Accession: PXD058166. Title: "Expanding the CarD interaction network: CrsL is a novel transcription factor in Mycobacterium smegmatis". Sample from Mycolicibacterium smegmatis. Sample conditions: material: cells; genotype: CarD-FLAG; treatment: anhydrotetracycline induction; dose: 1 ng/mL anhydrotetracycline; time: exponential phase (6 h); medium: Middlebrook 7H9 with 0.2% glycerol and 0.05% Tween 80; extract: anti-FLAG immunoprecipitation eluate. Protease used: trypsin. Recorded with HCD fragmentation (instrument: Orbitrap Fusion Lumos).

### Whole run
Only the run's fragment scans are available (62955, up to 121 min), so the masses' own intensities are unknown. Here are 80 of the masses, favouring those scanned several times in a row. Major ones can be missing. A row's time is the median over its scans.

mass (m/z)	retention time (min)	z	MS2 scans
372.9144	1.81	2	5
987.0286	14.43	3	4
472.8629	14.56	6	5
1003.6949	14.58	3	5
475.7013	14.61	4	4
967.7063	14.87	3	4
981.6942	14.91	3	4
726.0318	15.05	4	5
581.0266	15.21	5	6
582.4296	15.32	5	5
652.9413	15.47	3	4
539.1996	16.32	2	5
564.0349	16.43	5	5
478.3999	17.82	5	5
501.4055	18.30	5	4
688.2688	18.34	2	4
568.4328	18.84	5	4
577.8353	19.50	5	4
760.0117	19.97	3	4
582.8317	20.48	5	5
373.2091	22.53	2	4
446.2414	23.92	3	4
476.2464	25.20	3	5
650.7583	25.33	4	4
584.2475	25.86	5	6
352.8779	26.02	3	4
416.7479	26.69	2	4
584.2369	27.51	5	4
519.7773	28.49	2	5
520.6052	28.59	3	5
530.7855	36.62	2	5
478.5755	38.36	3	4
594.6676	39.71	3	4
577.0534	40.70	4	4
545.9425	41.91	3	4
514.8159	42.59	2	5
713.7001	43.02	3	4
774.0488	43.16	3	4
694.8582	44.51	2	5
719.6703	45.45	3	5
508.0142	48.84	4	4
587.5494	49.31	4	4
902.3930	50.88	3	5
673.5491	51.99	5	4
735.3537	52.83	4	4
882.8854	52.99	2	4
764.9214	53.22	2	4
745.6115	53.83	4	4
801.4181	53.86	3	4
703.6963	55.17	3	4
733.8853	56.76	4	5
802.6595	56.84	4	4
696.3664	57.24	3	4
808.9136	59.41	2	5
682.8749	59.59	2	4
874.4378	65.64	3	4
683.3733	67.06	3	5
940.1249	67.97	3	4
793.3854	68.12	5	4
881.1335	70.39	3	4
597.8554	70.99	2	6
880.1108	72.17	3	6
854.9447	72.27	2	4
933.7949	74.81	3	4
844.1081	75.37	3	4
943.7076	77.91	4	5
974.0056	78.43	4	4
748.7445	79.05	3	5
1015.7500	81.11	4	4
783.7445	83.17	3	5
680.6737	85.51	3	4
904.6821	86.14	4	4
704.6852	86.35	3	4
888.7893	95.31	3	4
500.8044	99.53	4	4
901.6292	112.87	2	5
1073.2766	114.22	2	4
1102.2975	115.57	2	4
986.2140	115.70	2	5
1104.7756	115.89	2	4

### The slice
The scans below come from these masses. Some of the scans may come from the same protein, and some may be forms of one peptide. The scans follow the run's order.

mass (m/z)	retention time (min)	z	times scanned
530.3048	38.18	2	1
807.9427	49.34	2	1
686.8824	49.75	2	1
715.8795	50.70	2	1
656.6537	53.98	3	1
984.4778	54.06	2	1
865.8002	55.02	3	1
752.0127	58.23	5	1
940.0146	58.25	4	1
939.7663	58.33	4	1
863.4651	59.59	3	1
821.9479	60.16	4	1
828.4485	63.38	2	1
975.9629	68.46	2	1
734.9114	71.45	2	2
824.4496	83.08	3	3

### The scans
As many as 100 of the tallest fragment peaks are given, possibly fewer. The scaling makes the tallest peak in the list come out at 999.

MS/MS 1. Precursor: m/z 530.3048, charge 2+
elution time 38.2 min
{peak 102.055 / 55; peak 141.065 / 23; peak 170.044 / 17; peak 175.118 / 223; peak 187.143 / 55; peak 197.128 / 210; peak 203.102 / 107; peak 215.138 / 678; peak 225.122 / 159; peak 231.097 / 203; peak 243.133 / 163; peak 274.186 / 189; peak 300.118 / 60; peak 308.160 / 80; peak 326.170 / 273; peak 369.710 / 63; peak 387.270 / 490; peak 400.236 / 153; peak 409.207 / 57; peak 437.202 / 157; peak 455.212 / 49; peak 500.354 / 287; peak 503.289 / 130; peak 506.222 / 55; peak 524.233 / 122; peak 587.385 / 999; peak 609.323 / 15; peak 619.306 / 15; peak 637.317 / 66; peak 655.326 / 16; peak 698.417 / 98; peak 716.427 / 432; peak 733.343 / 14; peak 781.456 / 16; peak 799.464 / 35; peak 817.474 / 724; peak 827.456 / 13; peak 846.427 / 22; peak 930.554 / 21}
Candidate sequences:
1. ELTESILVR (prob. 0.99)
Protein: Fatty acid synthase (MSMEI_4637, I7GCU8)
Peak identities:
a1	102.055
y1	175.118
internal TE-28	203.102
a2	215.138
b2-18	225.122
internal TE	231.097
b2	243.133
y2	274.186
b3-18	326.170
y3	387.270
y7-18^2	400.236
b4-18	455.212
y4	500.354
y5	587.385
b6-18	655.326
y6-18	698.417
y6	716.427
y7-18	799.464
y7	817.474
y8	930.554

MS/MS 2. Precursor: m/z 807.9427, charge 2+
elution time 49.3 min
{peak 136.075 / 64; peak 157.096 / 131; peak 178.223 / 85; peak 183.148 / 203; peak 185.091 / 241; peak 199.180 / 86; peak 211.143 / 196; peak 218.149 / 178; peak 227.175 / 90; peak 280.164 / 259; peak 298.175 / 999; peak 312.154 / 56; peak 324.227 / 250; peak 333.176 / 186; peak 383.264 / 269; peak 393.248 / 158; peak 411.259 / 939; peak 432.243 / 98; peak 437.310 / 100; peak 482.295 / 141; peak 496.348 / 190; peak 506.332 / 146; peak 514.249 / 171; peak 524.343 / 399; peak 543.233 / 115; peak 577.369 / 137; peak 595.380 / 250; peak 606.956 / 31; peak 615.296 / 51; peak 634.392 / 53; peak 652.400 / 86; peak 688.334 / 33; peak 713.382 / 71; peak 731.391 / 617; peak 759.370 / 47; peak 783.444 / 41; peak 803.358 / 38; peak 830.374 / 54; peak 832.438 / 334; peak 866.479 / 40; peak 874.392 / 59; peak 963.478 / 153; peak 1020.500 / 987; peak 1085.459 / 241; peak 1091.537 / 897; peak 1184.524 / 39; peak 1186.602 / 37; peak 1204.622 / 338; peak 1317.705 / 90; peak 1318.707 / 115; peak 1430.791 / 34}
Candidate sequences:
1. SPILLAGMTPTTVDAK (prob. 0.99)
Protein: Fatty acid synthase (MSMEI_4637, I7GCU8)
Peak identities:
a2	157.096
internal PI-28	183.148
b2	185.091
internal IL-28	199.180
internal PI	211.143
y2	218.149
internal IL	227.175
b3-18	280.164
b3	298.175
internal PIL	324.227
y3	333.176
a4	383.264
b4-18	393.248
b4	411.259
y4	432.243
internal PILL	437.310
a5	496.348
b5-18	506.332
internal PTTVD	514.249
b5	524.343
b6-18	577.369
b6	595.380
b7-18	634.392
b7	652.400
y7-18	713.382
y7	731.391
b8	783.444
y8	832.438
b9-18	866.479
y9	963.478
y10	1020.500
y11	1091.537
y12-18	1186.602
y12	1204.622
y13	1317.705
y13 isotope	1318.707
y14	1430.791

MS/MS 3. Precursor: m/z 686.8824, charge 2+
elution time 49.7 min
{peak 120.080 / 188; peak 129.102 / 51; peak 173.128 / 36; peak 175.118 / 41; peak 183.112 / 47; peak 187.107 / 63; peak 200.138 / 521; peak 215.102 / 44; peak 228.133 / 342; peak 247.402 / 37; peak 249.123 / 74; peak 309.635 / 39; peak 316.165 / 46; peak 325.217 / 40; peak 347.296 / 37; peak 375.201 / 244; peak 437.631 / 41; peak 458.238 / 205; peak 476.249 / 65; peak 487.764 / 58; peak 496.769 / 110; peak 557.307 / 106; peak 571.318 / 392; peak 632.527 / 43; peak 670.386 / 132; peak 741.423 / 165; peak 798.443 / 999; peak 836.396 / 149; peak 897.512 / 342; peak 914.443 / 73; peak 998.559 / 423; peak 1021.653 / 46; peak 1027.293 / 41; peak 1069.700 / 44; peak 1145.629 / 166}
Candidate sequences:
1. NLFTVGAVPEVAR (prob. 0.99)
Protein: Fatty acid synthase (MSMEI_4637, I7GCU8)
Peak identities:
imm F	120.080
y1	175.118
a2	200.138
b2	228.133
internal FT	249.123
b3	375.201
b4-18	458.238
b4	476.249
b5-18	557.307
y5	571.318
y6	670.386
y7	741.423
y8	798.443
y9	897.512
y10	998.559
y11	1145.629

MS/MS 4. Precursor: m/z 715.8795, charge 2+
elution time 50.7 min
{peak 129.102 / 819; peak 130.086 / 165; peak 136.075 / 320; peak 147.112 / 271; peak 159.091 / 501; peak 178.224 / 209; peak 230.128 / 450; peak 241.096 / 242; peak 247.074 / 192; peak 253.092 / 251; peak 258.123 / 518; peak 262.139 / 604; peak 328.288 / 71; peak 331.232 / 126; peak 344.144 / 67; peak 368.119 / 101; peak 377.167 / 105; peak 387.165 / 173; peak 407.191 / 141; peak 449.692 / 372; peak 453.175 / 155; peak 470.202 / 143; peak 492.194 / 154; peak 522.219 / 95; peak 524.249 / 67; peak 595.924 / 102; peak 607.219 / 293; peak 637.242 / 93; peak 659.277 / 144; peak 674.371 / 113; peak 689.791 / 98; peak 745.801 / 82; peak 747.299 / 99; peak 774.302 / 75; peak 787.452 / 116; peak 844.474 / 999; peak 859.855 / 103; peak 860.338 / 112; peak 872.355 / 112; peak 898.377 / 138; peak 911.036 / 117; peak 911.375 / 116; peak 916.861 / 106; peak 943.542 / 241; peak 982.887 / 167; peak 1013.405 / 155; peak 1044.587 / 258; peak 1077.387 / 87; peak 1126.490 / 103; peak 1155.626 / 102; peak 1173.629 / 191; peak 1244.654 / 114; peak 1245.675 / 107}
Candidate sequences:
1. WAETVGLDVELAK (prob. 0.99)
Protein: Fatty acid synthase (MSMEI_4637, I7GCU8)
Peak identities:
y1-18	129.102
y1-17	130.086
y1	147.112
imm W	159.091
a2	230.128
b2	258.123
y3	331.232
internal DVE	344.144
b3	387.165
b4-18	470.202
y6	674.371
y7	787.452
y8	844.474
y9	943.542
y10	1044.587
y11-18	1155.626
y11	1173.629

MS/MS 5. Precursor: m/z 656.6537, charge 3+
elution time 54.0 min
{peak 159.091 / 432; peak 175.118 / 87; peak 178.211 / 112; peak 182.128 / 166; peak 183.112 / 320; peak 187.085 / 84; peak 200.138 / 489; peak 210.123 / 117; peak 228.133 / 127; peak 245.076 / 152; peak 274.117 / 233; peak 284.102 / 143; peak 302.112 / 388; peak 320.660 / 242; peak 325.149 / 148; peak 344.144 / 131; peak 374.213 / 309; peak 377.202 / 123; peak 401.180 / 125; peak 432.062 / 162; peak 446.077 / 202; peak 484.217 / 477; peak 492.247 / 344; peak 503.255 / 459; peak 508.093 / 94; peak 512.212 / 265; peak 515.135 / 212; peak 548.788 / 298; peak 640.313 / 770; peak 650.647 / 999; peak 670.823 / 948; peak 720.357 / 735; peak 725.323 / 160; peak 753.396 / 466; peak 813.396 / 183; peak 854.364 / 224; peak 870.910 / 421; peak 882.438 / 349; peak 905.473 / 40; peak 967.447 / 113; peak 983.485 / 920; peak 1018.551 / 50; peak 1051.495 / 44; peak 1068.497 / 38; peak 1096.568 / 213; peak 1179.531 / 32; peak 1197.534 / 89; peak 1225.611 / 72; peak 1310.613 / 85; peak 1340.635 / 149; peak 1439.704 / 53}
Candidate sequences:
1. QVDWVDEITELHEAGAR (prob. 0.99)
Protein: Fatty acid synthase (MSMEI_4637, I7GCU8)
Peak identities:
imm W	159.091
y1	175.118
a2	200.138
b2-18	210.123
b2	228.133
internal DE	245.076
internal DW-28	274.117
internal DW	302.112
y6^2	320.660
b3-18	325.149
internal VDE	344.144
y4	374.213
y7^2	377.202
internal VDW	401.180
y9^2	492.247
y5	503.255
b4-17	512.212
y10^2	548.788
y6	640.313
p-18^3	650.647
y12^2	670.823
y13^2	720.357
b6-18	725.323
y7	753.396
y14^2	813.396
b7-18	854.364
y15^2	870.910
y8	882.438
b8-18	967.447
y9	983.485
b9-18	1068.497
y10	1096.568
b10-18	1197.534
y11	1225.611
b11-18	1310.613
y12	1340.635
y13	1439.704

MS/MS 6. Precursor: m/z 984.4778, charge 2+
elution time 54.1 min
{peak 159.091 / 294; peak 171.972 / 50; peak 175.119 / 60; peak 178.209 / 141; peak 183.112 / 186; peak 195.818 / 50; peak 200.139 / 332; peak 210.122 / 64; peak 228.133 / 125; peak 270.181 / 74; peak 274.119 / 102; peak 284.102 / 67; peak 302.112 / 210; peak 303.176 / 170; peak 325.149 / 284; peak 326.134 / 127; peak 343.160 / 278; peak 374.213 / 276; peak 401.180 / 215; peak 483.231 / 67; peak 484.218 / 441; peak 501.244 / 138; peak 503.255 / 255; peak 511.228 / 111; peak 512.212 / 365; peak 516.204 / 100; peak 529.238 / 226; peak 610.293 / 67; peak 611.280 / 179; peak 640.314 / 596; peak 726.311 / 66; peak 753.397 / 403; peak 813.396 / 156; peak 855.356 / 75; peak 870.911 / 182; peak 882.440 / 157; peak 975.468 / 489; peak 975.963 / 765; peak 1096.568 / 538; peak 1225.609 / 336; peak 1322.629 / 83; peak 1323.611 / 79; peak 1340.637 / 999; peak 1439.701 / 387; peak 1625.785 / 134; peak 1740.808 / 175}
Same neutral mass as scan 5, at another charge and at about the same time. Recurring here: scan 5's y7, y8, y10, y11, y12, y13, y14^2 and y15^2.
Candidate sequences:
1. QVDWVDEITELHEAGAR (prob. 0.99)
Protein: Fatty acid synthase (MSMEI_4637, I7GCU8)
Peak identities:
imm W	159.091
y1	175.119
a2	200.139
b2-18	210.122
b2	228.133
internal DW-28	274.119
internal DW	302.112
y3	303.176
b3-18	325.149
b3-17	326.134
b3	343.160
y4	374.213
internal VDW	401.180
a4	501.244
y5	503.255
b4-18	511.228
b4-17	512.212
internal DWVD	516.204
b4	529.238
b5-18	610.293
b5-17	611.280
y6	640.314
b6-17	726.311
y7	753.397
y14^2	813.396
b7-17	855.356
y15^2	870.911
y8	882.440
p-18^2	975.468
p-17^2	975.963
y10	1096.568
y11	1225.609
y12-18	1322.629
y12-17	1323.611
y12	1340.637
y13	1439.701
y14	1625.785
y15	1740.808

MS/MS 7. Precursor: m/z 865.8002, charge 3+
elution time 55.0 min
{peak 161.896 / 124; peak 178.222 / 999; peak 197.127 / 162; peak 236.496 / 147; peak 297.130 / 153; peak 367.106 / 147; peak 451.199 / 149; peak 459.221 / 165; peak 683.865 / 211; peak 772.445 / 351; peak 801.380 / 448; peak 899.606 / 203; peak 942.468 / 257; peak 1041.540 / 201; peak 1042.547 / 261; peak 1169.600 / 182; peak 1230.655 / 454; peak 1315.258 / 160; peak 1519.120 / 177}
Candidate sequences:
1. LRGGAVFAPVFDPVQVEVGFHTPR (prob. 0.60)
2. anything else (prob. 0.40)
Protein: Fatty acid synthase (MSMEI_4637, I7GCU8), if the peptide is right
Peak identities:
internal PVFD	459.221
b8	772.445
y8	942.468
y9	1041.540
y9 isotope	1042.547
y10	1169.600
b12	1230.655

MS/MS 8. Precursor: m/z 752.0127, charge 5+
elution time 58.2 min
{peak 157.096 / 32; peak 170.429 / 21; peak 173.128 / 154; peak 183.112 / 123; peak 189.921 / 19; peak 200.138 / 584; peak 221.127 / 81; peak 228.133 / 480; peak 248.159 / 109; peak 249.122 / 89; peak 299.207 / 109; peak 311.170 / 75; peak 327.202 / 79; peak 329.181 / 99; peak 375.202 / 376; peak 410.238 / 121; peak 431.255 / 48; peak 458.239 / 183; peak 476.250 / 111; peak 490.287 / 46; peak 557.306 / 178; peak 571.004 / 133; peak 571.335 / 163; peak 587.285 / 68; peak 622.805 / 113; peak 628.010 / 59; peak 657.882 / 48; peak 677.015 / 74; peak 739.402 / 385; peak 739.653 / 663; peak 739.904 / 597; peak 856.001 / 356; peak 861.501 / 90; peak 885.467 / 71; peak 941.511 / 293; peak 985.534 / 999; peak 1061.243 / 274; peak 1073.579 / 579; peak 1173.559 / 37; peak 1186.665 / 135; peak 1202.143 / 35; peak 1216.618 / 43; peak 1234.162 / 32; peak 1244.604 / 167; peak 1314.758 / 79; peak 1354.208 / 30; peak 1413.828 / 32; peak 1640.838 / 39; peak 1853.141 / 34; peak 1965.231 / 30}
Against scan 3, the neutral mass is about 2383.28 Da heavier. Recurring here: that scan's b2, b3 and b4.
Candidate sequences:
1. NLFTVGAVPEVARPWSSYAPTVVKLPDGSVKLETK (prob. 0.90)
Protein: Fatty acid synthase (MSMEI_4637, I7GCU8)
Peak identities:
internal VG	157.096
a2	200.138
internal FT-28	221.127
b2	228.133
y2	248.159
internal FT	249.122
internal VGAV	327.202
internal TVGA	329.181
b3	375.202
y8^2	431.255
b4-18	458.239
b4	476.250
y4	490.287
b5-18	557.306
y16^3	571.004
y16^3 isotope	571.335
y12^2	657.882
y16^2	856.001
y8	861.501
y27^3	985.534
y30^3	1061.243
y10	1073.579
y11	1186.665
y12	1314.758
y13	1413.828

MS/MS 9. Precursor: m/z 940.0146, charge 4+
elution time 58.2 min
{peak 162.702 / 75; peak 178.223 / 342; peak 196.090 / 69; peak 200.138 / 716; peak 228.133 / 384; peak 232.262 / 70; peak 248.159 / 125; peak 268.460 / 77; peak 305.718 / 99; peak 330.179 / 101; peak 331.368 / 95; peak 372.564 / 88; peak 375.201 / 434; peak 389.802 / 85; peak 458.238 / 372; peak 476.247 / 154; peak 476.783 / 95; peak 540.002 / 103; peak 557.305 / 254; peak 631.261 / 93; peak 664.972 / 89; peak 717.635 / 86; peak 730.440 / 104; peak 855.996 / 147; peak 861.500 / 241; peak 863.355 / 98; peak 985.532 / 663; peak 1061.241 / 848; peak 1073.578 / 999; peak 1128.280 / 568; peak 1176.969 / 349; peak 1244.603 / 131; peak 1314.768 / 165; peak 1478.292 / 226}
Candidate sequences:
1. NLFTVGAVPEVARPWSSYAPTVVKLPDGSVKLETK picked at isotope +1 (prob. 0.90)
Protein: Fatty acid synthase (MSMEI_4637, I7GCU8)
Peak identities:
a2	200.138
b2	228.133
y2	248.159
b3	375.201
b4-18	458.238
b4	476.247
b5-18	557.305
y16^2	855.996
y8	861.500
y27^3	985.532
y30^3	1061.241
y10	1073.578
y33^3	1176.969

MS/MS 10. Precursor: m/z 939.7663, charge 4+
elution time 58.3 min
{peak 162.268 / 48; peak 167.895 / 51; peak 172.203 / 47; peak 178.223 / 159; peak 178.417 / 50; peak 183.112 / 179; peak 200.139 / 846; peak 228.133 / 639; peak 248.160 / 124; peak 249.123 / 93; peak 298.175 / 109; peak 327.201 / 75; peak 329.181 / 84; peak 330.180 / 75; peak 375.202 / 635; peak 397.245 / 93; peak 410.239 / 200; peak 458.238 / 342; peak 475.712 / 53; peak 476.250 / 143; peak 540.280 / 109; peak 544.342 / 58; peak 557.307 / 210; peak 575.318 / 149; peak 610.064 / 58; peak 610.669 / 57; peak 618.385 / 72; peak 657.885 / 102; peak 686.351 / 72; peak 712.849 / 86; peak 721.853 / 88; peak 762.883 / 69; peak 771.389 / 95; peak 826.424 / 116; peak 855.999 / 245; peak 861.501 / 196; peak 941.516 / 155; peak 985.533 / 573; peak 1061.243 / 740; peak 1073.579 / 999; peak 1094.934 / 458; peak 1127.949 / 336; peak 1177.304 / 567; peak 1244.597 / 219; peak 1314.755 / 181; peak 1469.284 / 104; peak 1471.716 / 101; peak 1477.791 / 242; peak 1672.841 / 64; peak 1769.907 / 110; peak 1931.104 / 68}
Same neutral mass as scan 8, in a different charge state and at about the same time. Shared peaks include that scan's y2, y8, y10, y12, y12^2, y16^2, y27^3 and y30^3.
Candidate sequences:
1. NLFTVGAVPEVARPWSSYAPTVVKLPDGSVKLETK (prob. 0.90)
Protein: Fatty acid synthase (MSMEI_4637, I7GCU8)
Peak identities:
a2	200.139
b2	228.133
y2	248.160
internal FT	249.123
internal PTV	298.175
internal VGAV	327.201
internal TVGA	329.181
b3	375.202
internal PTVV	397.245
b4-18	458.238
b4	476.250
b5-18	557.307
b5	575.318
y5	618.385
y12^2	657.885
b7-17	686.351
y16^2	855.999
y8	861.501
y27^3	985.533
y30^3	1061.243
y10	1073.579
y32^3	1127.949
y12	1314.755
y27-17^2	1469.284
y27^2	1477.791

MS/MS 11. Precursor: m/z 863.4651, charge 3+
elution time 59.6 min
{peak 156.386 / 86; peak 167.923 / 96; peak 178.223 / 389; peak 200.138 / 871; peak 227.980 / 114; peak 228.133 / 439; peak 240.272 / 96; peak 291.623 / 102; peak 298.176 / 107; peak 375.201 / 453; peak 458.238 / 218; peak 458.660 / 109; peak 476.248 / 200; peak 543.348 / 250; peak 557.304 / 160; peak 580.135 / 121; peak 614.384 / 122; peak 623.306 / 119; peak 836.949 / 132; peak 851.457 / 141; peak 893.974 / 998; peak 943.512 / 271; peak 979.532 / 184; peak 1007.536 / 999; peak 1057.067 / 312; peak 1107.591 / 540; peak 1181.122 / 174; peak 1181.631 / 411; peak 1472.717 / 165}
Relative to scan 8, the neutral mass is about 1167.65 Da lighter. The peaks in common include that scan's b2, b3 and b4.
Candidate sequences:
1. NLFTVGAVPEVARPWSSYAPTVVK (prob. 0.90)
Protein: Fatty acid synthase (MSMEI_4637, I7GCU8)
Peak identities:
a2	200.138
b2	228.133
internal PTV	298.176
b3	375.201
b4-18	458.238
b4	476.248
y5	543.348
b5-18	557.304
y6	614.384
y16^2	893.974
y17^2	943.512
y19^2	1007.536
y20^2	1057.067
y21^2	1107.591
y22^2	1181.122
y22^2 isotope	1181.631

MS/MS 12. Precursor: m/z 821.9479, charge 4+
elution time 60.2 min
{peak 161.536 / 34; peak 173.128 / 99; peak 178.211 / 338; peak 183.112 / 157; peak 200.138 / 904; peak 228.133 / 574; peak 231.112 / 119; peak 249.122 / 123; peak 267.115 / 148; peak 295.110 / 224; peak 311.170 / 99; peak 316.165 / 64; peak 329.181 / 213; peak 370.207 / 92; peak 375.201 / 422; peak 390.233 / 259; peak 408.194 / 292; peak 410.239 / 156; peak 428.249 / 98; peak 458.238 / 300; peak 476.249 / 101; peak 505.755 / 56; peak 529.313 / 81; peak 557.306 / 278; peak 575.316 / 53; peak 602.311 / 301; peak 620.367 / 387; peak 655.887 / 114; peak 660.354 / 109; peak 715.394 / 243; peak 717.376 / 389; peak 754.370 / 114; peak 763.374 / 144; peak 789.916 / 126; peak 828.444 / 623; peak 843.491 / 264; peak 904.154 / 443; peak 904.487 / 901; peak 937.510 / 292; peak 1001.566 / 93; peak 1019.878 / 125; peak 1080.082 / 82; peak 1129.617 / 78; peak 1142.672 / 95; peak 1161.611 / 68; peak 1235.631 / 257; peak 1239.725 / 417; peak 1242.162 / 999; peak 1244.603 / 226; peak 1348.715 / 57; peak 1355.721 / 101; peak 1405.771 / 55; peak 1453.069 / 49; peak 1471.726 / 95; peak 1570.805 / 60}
Compared with scan 8, the neutral mass is about 471.26 Da lighter. The peaks in common include that scan's b2, b3 and b4. Shifted by that mass, divided by the ion's charge: that scan's y8 to 390.233 (y4 here), y10 to 602.311 (y6 here), y11 to 715.394 (y7 here), y12 to 843.491 (y8 here), y16^2 to 620.367 (y12^2 here).
Candidate sequences:
1. NLFTVGAVPEVARPWSSYAPTVVKLPDGSVK (prob. 0.90)
Protein: Fatty acid synthase (MSMEI_4637, I7GCU8)
Peak identities:
a2	200.138
b2	228.133
internal FT-18	231.112
internal FT	249.122
internal TVGA	329.181
b3	375.201
y4	390.233
b4-18	458.238
b4	476.249
b5-18	557.306
b5	575.316
y6	602.311
y12^2	620.367
y13^2	655.887
y7	715.394
y23^3	828.444
y8	843.491
y26^3	904.154
y26^3 isotope	904.487
y29^3	1019.878
y11	1142.672
y12	1239.725
y23^2	1242.162
y26^2	1355.721

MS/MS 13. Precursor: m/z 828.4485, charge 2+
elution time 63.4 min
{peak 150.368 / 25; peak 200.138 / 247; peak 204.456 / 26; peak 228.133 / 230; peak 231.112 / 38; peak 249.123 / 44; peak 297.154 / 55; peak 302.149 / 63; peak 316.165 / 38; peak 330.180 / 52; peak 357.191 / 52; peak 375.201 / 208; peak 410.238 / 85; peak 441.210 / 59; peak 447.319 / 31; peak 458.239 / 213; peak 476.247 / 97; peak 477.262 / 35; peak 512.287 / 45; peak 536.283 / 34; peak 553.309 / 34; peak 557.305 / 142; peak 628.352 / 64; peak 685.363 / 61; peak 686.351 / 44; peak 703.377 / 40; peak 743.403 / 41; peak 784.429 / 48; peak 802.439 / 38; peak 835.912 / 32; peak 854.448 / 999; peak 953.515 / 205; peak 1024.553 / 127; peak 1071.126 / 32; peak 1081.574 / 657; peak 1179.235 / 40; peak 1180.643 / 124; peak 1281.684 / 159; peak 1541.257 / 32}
Compared with scan 3, this peptide measures about 283.13 Da heavier. The peaks in common include scan 3's b2, b3 and b4. Shifted by that mass: scan 3's y5 to 854.448 (y7 here), y6 to 953.515 (y8 here), y7 to 1024.553 (y9 here), y8 to 1081.574 (y10 here), y9 to 1180.643 (y11 here).
Candidate sequences:
1. NLFTVGAVPEVARPW (prob. 0.99)
Protein: Fatty acid synthase (MSMEI_4637, I7GCU8)
Peak identities:
a2	200.138
b2	228.133
internal FT-18	231.112
internal FT	249.123
y2	302.149
b3-18	357.191
b3	375.201
b4-18	458.239
b4	476.247
y8^2	477.262
internal PEVAR	553.309
b5-18	557.305
y5	628.352
b7-18	685.363
b7-17	686.351
b7	703.377
b8-18	784.429
b8	802.439
y7	854.448
y8	953.515
y9	1024.553
y10	1081.574
y11	1180.643
y12	1281.684

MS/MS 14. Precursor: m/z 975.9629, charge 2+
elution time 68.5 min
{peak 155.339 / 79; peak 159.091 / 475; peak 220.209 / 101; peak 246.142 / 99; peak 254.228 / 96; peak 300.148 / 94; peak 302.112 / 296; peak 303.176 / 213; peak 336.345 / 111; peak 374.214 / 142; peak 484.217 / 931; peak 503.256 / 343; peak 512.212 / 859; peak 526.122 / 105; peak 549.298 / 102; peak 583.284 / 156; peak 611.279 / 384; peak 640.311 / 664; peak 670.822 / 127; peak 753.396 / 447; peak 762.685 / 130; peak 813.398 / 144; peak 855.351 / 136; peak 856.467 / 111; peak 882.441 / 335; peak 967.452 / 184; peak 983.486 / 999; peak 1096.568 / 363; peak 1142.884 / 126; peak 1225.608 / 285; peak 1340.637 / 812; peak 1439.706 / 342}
Compared with scan 5, this peptide measures about 17.03 Da lighter. The peaks in common include scan 5's y8, y9, y10, y11, y12, y12^2, y13 and y14^2.
Candidate sequences:
1. [Gln->pyro-Glu]-QVDWVDEITELHEAGAR (prob. 0.99)
Protein: Fatty acid synthase (MSMEI_4637, I7GCU8)
Peak identities:
imm W	159.091
internal DW	302.112
y3	303.176
y4	374.214
a4	484.217
y5	503.256
b4	512.212
a5	583.284
b5	611.279
y6	640.311
y12^2	670.822
y7	753.396
y14^2	813.398
b7	855.351
y8	882.441
p-17^2	967.452
y9	983.486
y10	1096.568
y11	1225.608
y12	1340.637
y13	1439.706

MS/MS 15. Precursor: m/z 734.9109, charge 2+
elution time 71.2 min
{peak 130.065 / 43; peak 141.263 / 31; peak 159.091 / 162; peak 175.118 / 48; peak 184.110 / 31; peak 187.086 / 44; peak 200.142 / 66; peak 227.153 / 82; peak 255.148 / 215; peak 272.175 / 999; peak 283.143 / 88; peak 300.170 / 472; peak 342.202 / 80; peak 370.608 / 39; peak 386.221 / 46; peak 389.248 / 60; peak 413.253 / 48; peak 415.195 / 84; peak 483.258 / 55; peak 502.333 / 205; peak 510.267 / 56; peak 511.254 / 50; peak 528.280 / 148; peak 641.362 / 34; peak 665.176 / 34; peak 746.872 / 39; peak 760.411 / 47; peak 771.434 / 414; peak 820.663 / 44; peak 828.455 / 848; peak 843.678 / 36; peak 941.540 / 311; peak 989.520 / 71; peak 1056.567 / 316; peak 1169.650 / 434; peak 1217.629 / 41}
Candidate sequences:
1. WILDLGPGDILTR (prob. 0.99)
Protein: Fatty acid synthase (MSMEI_4637, I7GCU8)
Peak identities:
imm W	159.091
y1	175.118
a2	272.175
b2	300.170
internal ILD	342.202
y7^2	386.221
y3	389.248
b3	413.253
y4	502.333
b4-18	510.267
b4	528.280
b5	641.362
y7	771.434
y8	828.455
y9	941.540
y10	1056.567
y11	1169.650

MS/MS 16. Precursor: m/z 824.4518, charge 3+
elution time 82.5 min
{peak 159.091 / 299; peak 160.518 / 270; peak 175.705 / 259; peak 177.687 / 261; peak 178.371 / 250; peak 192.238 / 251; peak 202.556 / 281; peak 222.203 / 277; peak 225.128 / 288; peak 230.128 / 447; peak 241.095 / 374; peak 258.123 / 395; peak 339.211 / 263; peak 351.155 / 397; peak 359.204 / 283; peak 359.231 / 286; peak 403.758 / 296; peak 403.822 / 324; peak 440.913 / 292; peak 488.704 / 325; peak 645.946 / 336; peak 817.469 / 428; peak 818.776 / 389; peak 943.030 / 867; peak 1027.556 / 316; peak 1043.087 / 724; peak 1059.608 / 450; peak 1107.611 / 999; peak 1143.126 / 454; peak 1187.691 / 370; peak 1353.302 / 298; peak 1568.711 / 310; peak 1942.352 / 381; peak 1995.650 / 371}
Candidate sequences:
1. WAETVGLDVELAKELTESILVR (prob. 0.90)
Protein: Fatty acid synthase (MSMEI_4637, I7GCU8)
Peak identities:
imm W	159.091
a2	230.128
b2	258.123
y7	817.469
p-17^3	818.776
y17^2	943.030
y19^2	1043.087
y9	1059.608
y20^2	1107.611
y21^2	1143.126
y10	1187.691

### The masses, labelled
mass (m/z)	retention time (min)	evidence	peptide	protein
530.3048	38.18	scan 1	ELTESILVR	Fatty acid synthase (I7GCU8)
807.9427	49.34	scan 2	SPILLAGMTPTTVDAK	Fatty acid synthase (I7GCU8)
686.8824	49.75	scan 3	NLFTVGAVPEVAR	Fatty acid synthase (I7GCU8)
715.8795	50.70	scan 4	WAETVGLDVELAK	Fatty acid synthase (I7GCU8)
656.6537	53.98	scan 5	QVDWVDEITELHEAGAR	Fatty acid synthase (I7GCU8)
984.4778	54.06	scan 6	QVDWVDEITELHEAGAR	Fatty acid synthase (I7GCU8)
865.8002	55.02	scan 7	LRGGAVFAPVFDPVQVEVGFHTPR (uncertain)	Fatty acid synthase (I7GCU8), if the peptide is right
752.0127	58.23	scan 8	NLFTVGAVPEVARPWSSYAPTVVKLPDGSVKLETK	Fatty acid synthase (I7GCU8)
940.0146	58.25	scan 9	NLFTVGAVPEVARPWSSYAPTVVKLPDGSVKLETK picked at isotope +1	Fatty acid synthase (I7GCU8)
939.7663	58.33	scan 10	NLFTVGAVPEVARPWSSYAPTVVKLPDGSVKLETK	Fatty acid synthase (I7GCU8)
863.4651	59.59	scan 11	NLFTVGAVPEVARPWSSYAPTVVK	Fatty acid synthase (I7GCU8)
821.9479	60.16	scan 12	NLFTVGAVPEVARPWSSYAPTVVKLPDGSVK	Fatty acid synthase (I7GCU8)
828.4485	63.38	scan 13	NLFTVGAVPEVARPW	Fatty acid synthase (I7GCU8)
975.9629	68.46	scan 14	[Gln->pyro-Glu]-QVDWVDEITELHEAGAR	Fatty acid synthase (I7GCU8)
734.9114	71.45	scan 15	WILDLGPGDILTR	Fatty acid synthase (I7GCU8)
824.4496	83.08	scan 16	WAETVGLDVELAKELTESILVR	Fatty acid synthase (I7GCU8)

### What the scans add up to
- Scans 1, 2, 3, 4, 5, 6, 8, 9, 10, 11, 12, 13, 14, 15 and 16: 11 peptides of Fatty acid synthase (MSMEI_4637, I7GCU8). These scans cover residues 311-362, 386-420 and 428-443 of its 3089 residues. Scan 7 may belong here too.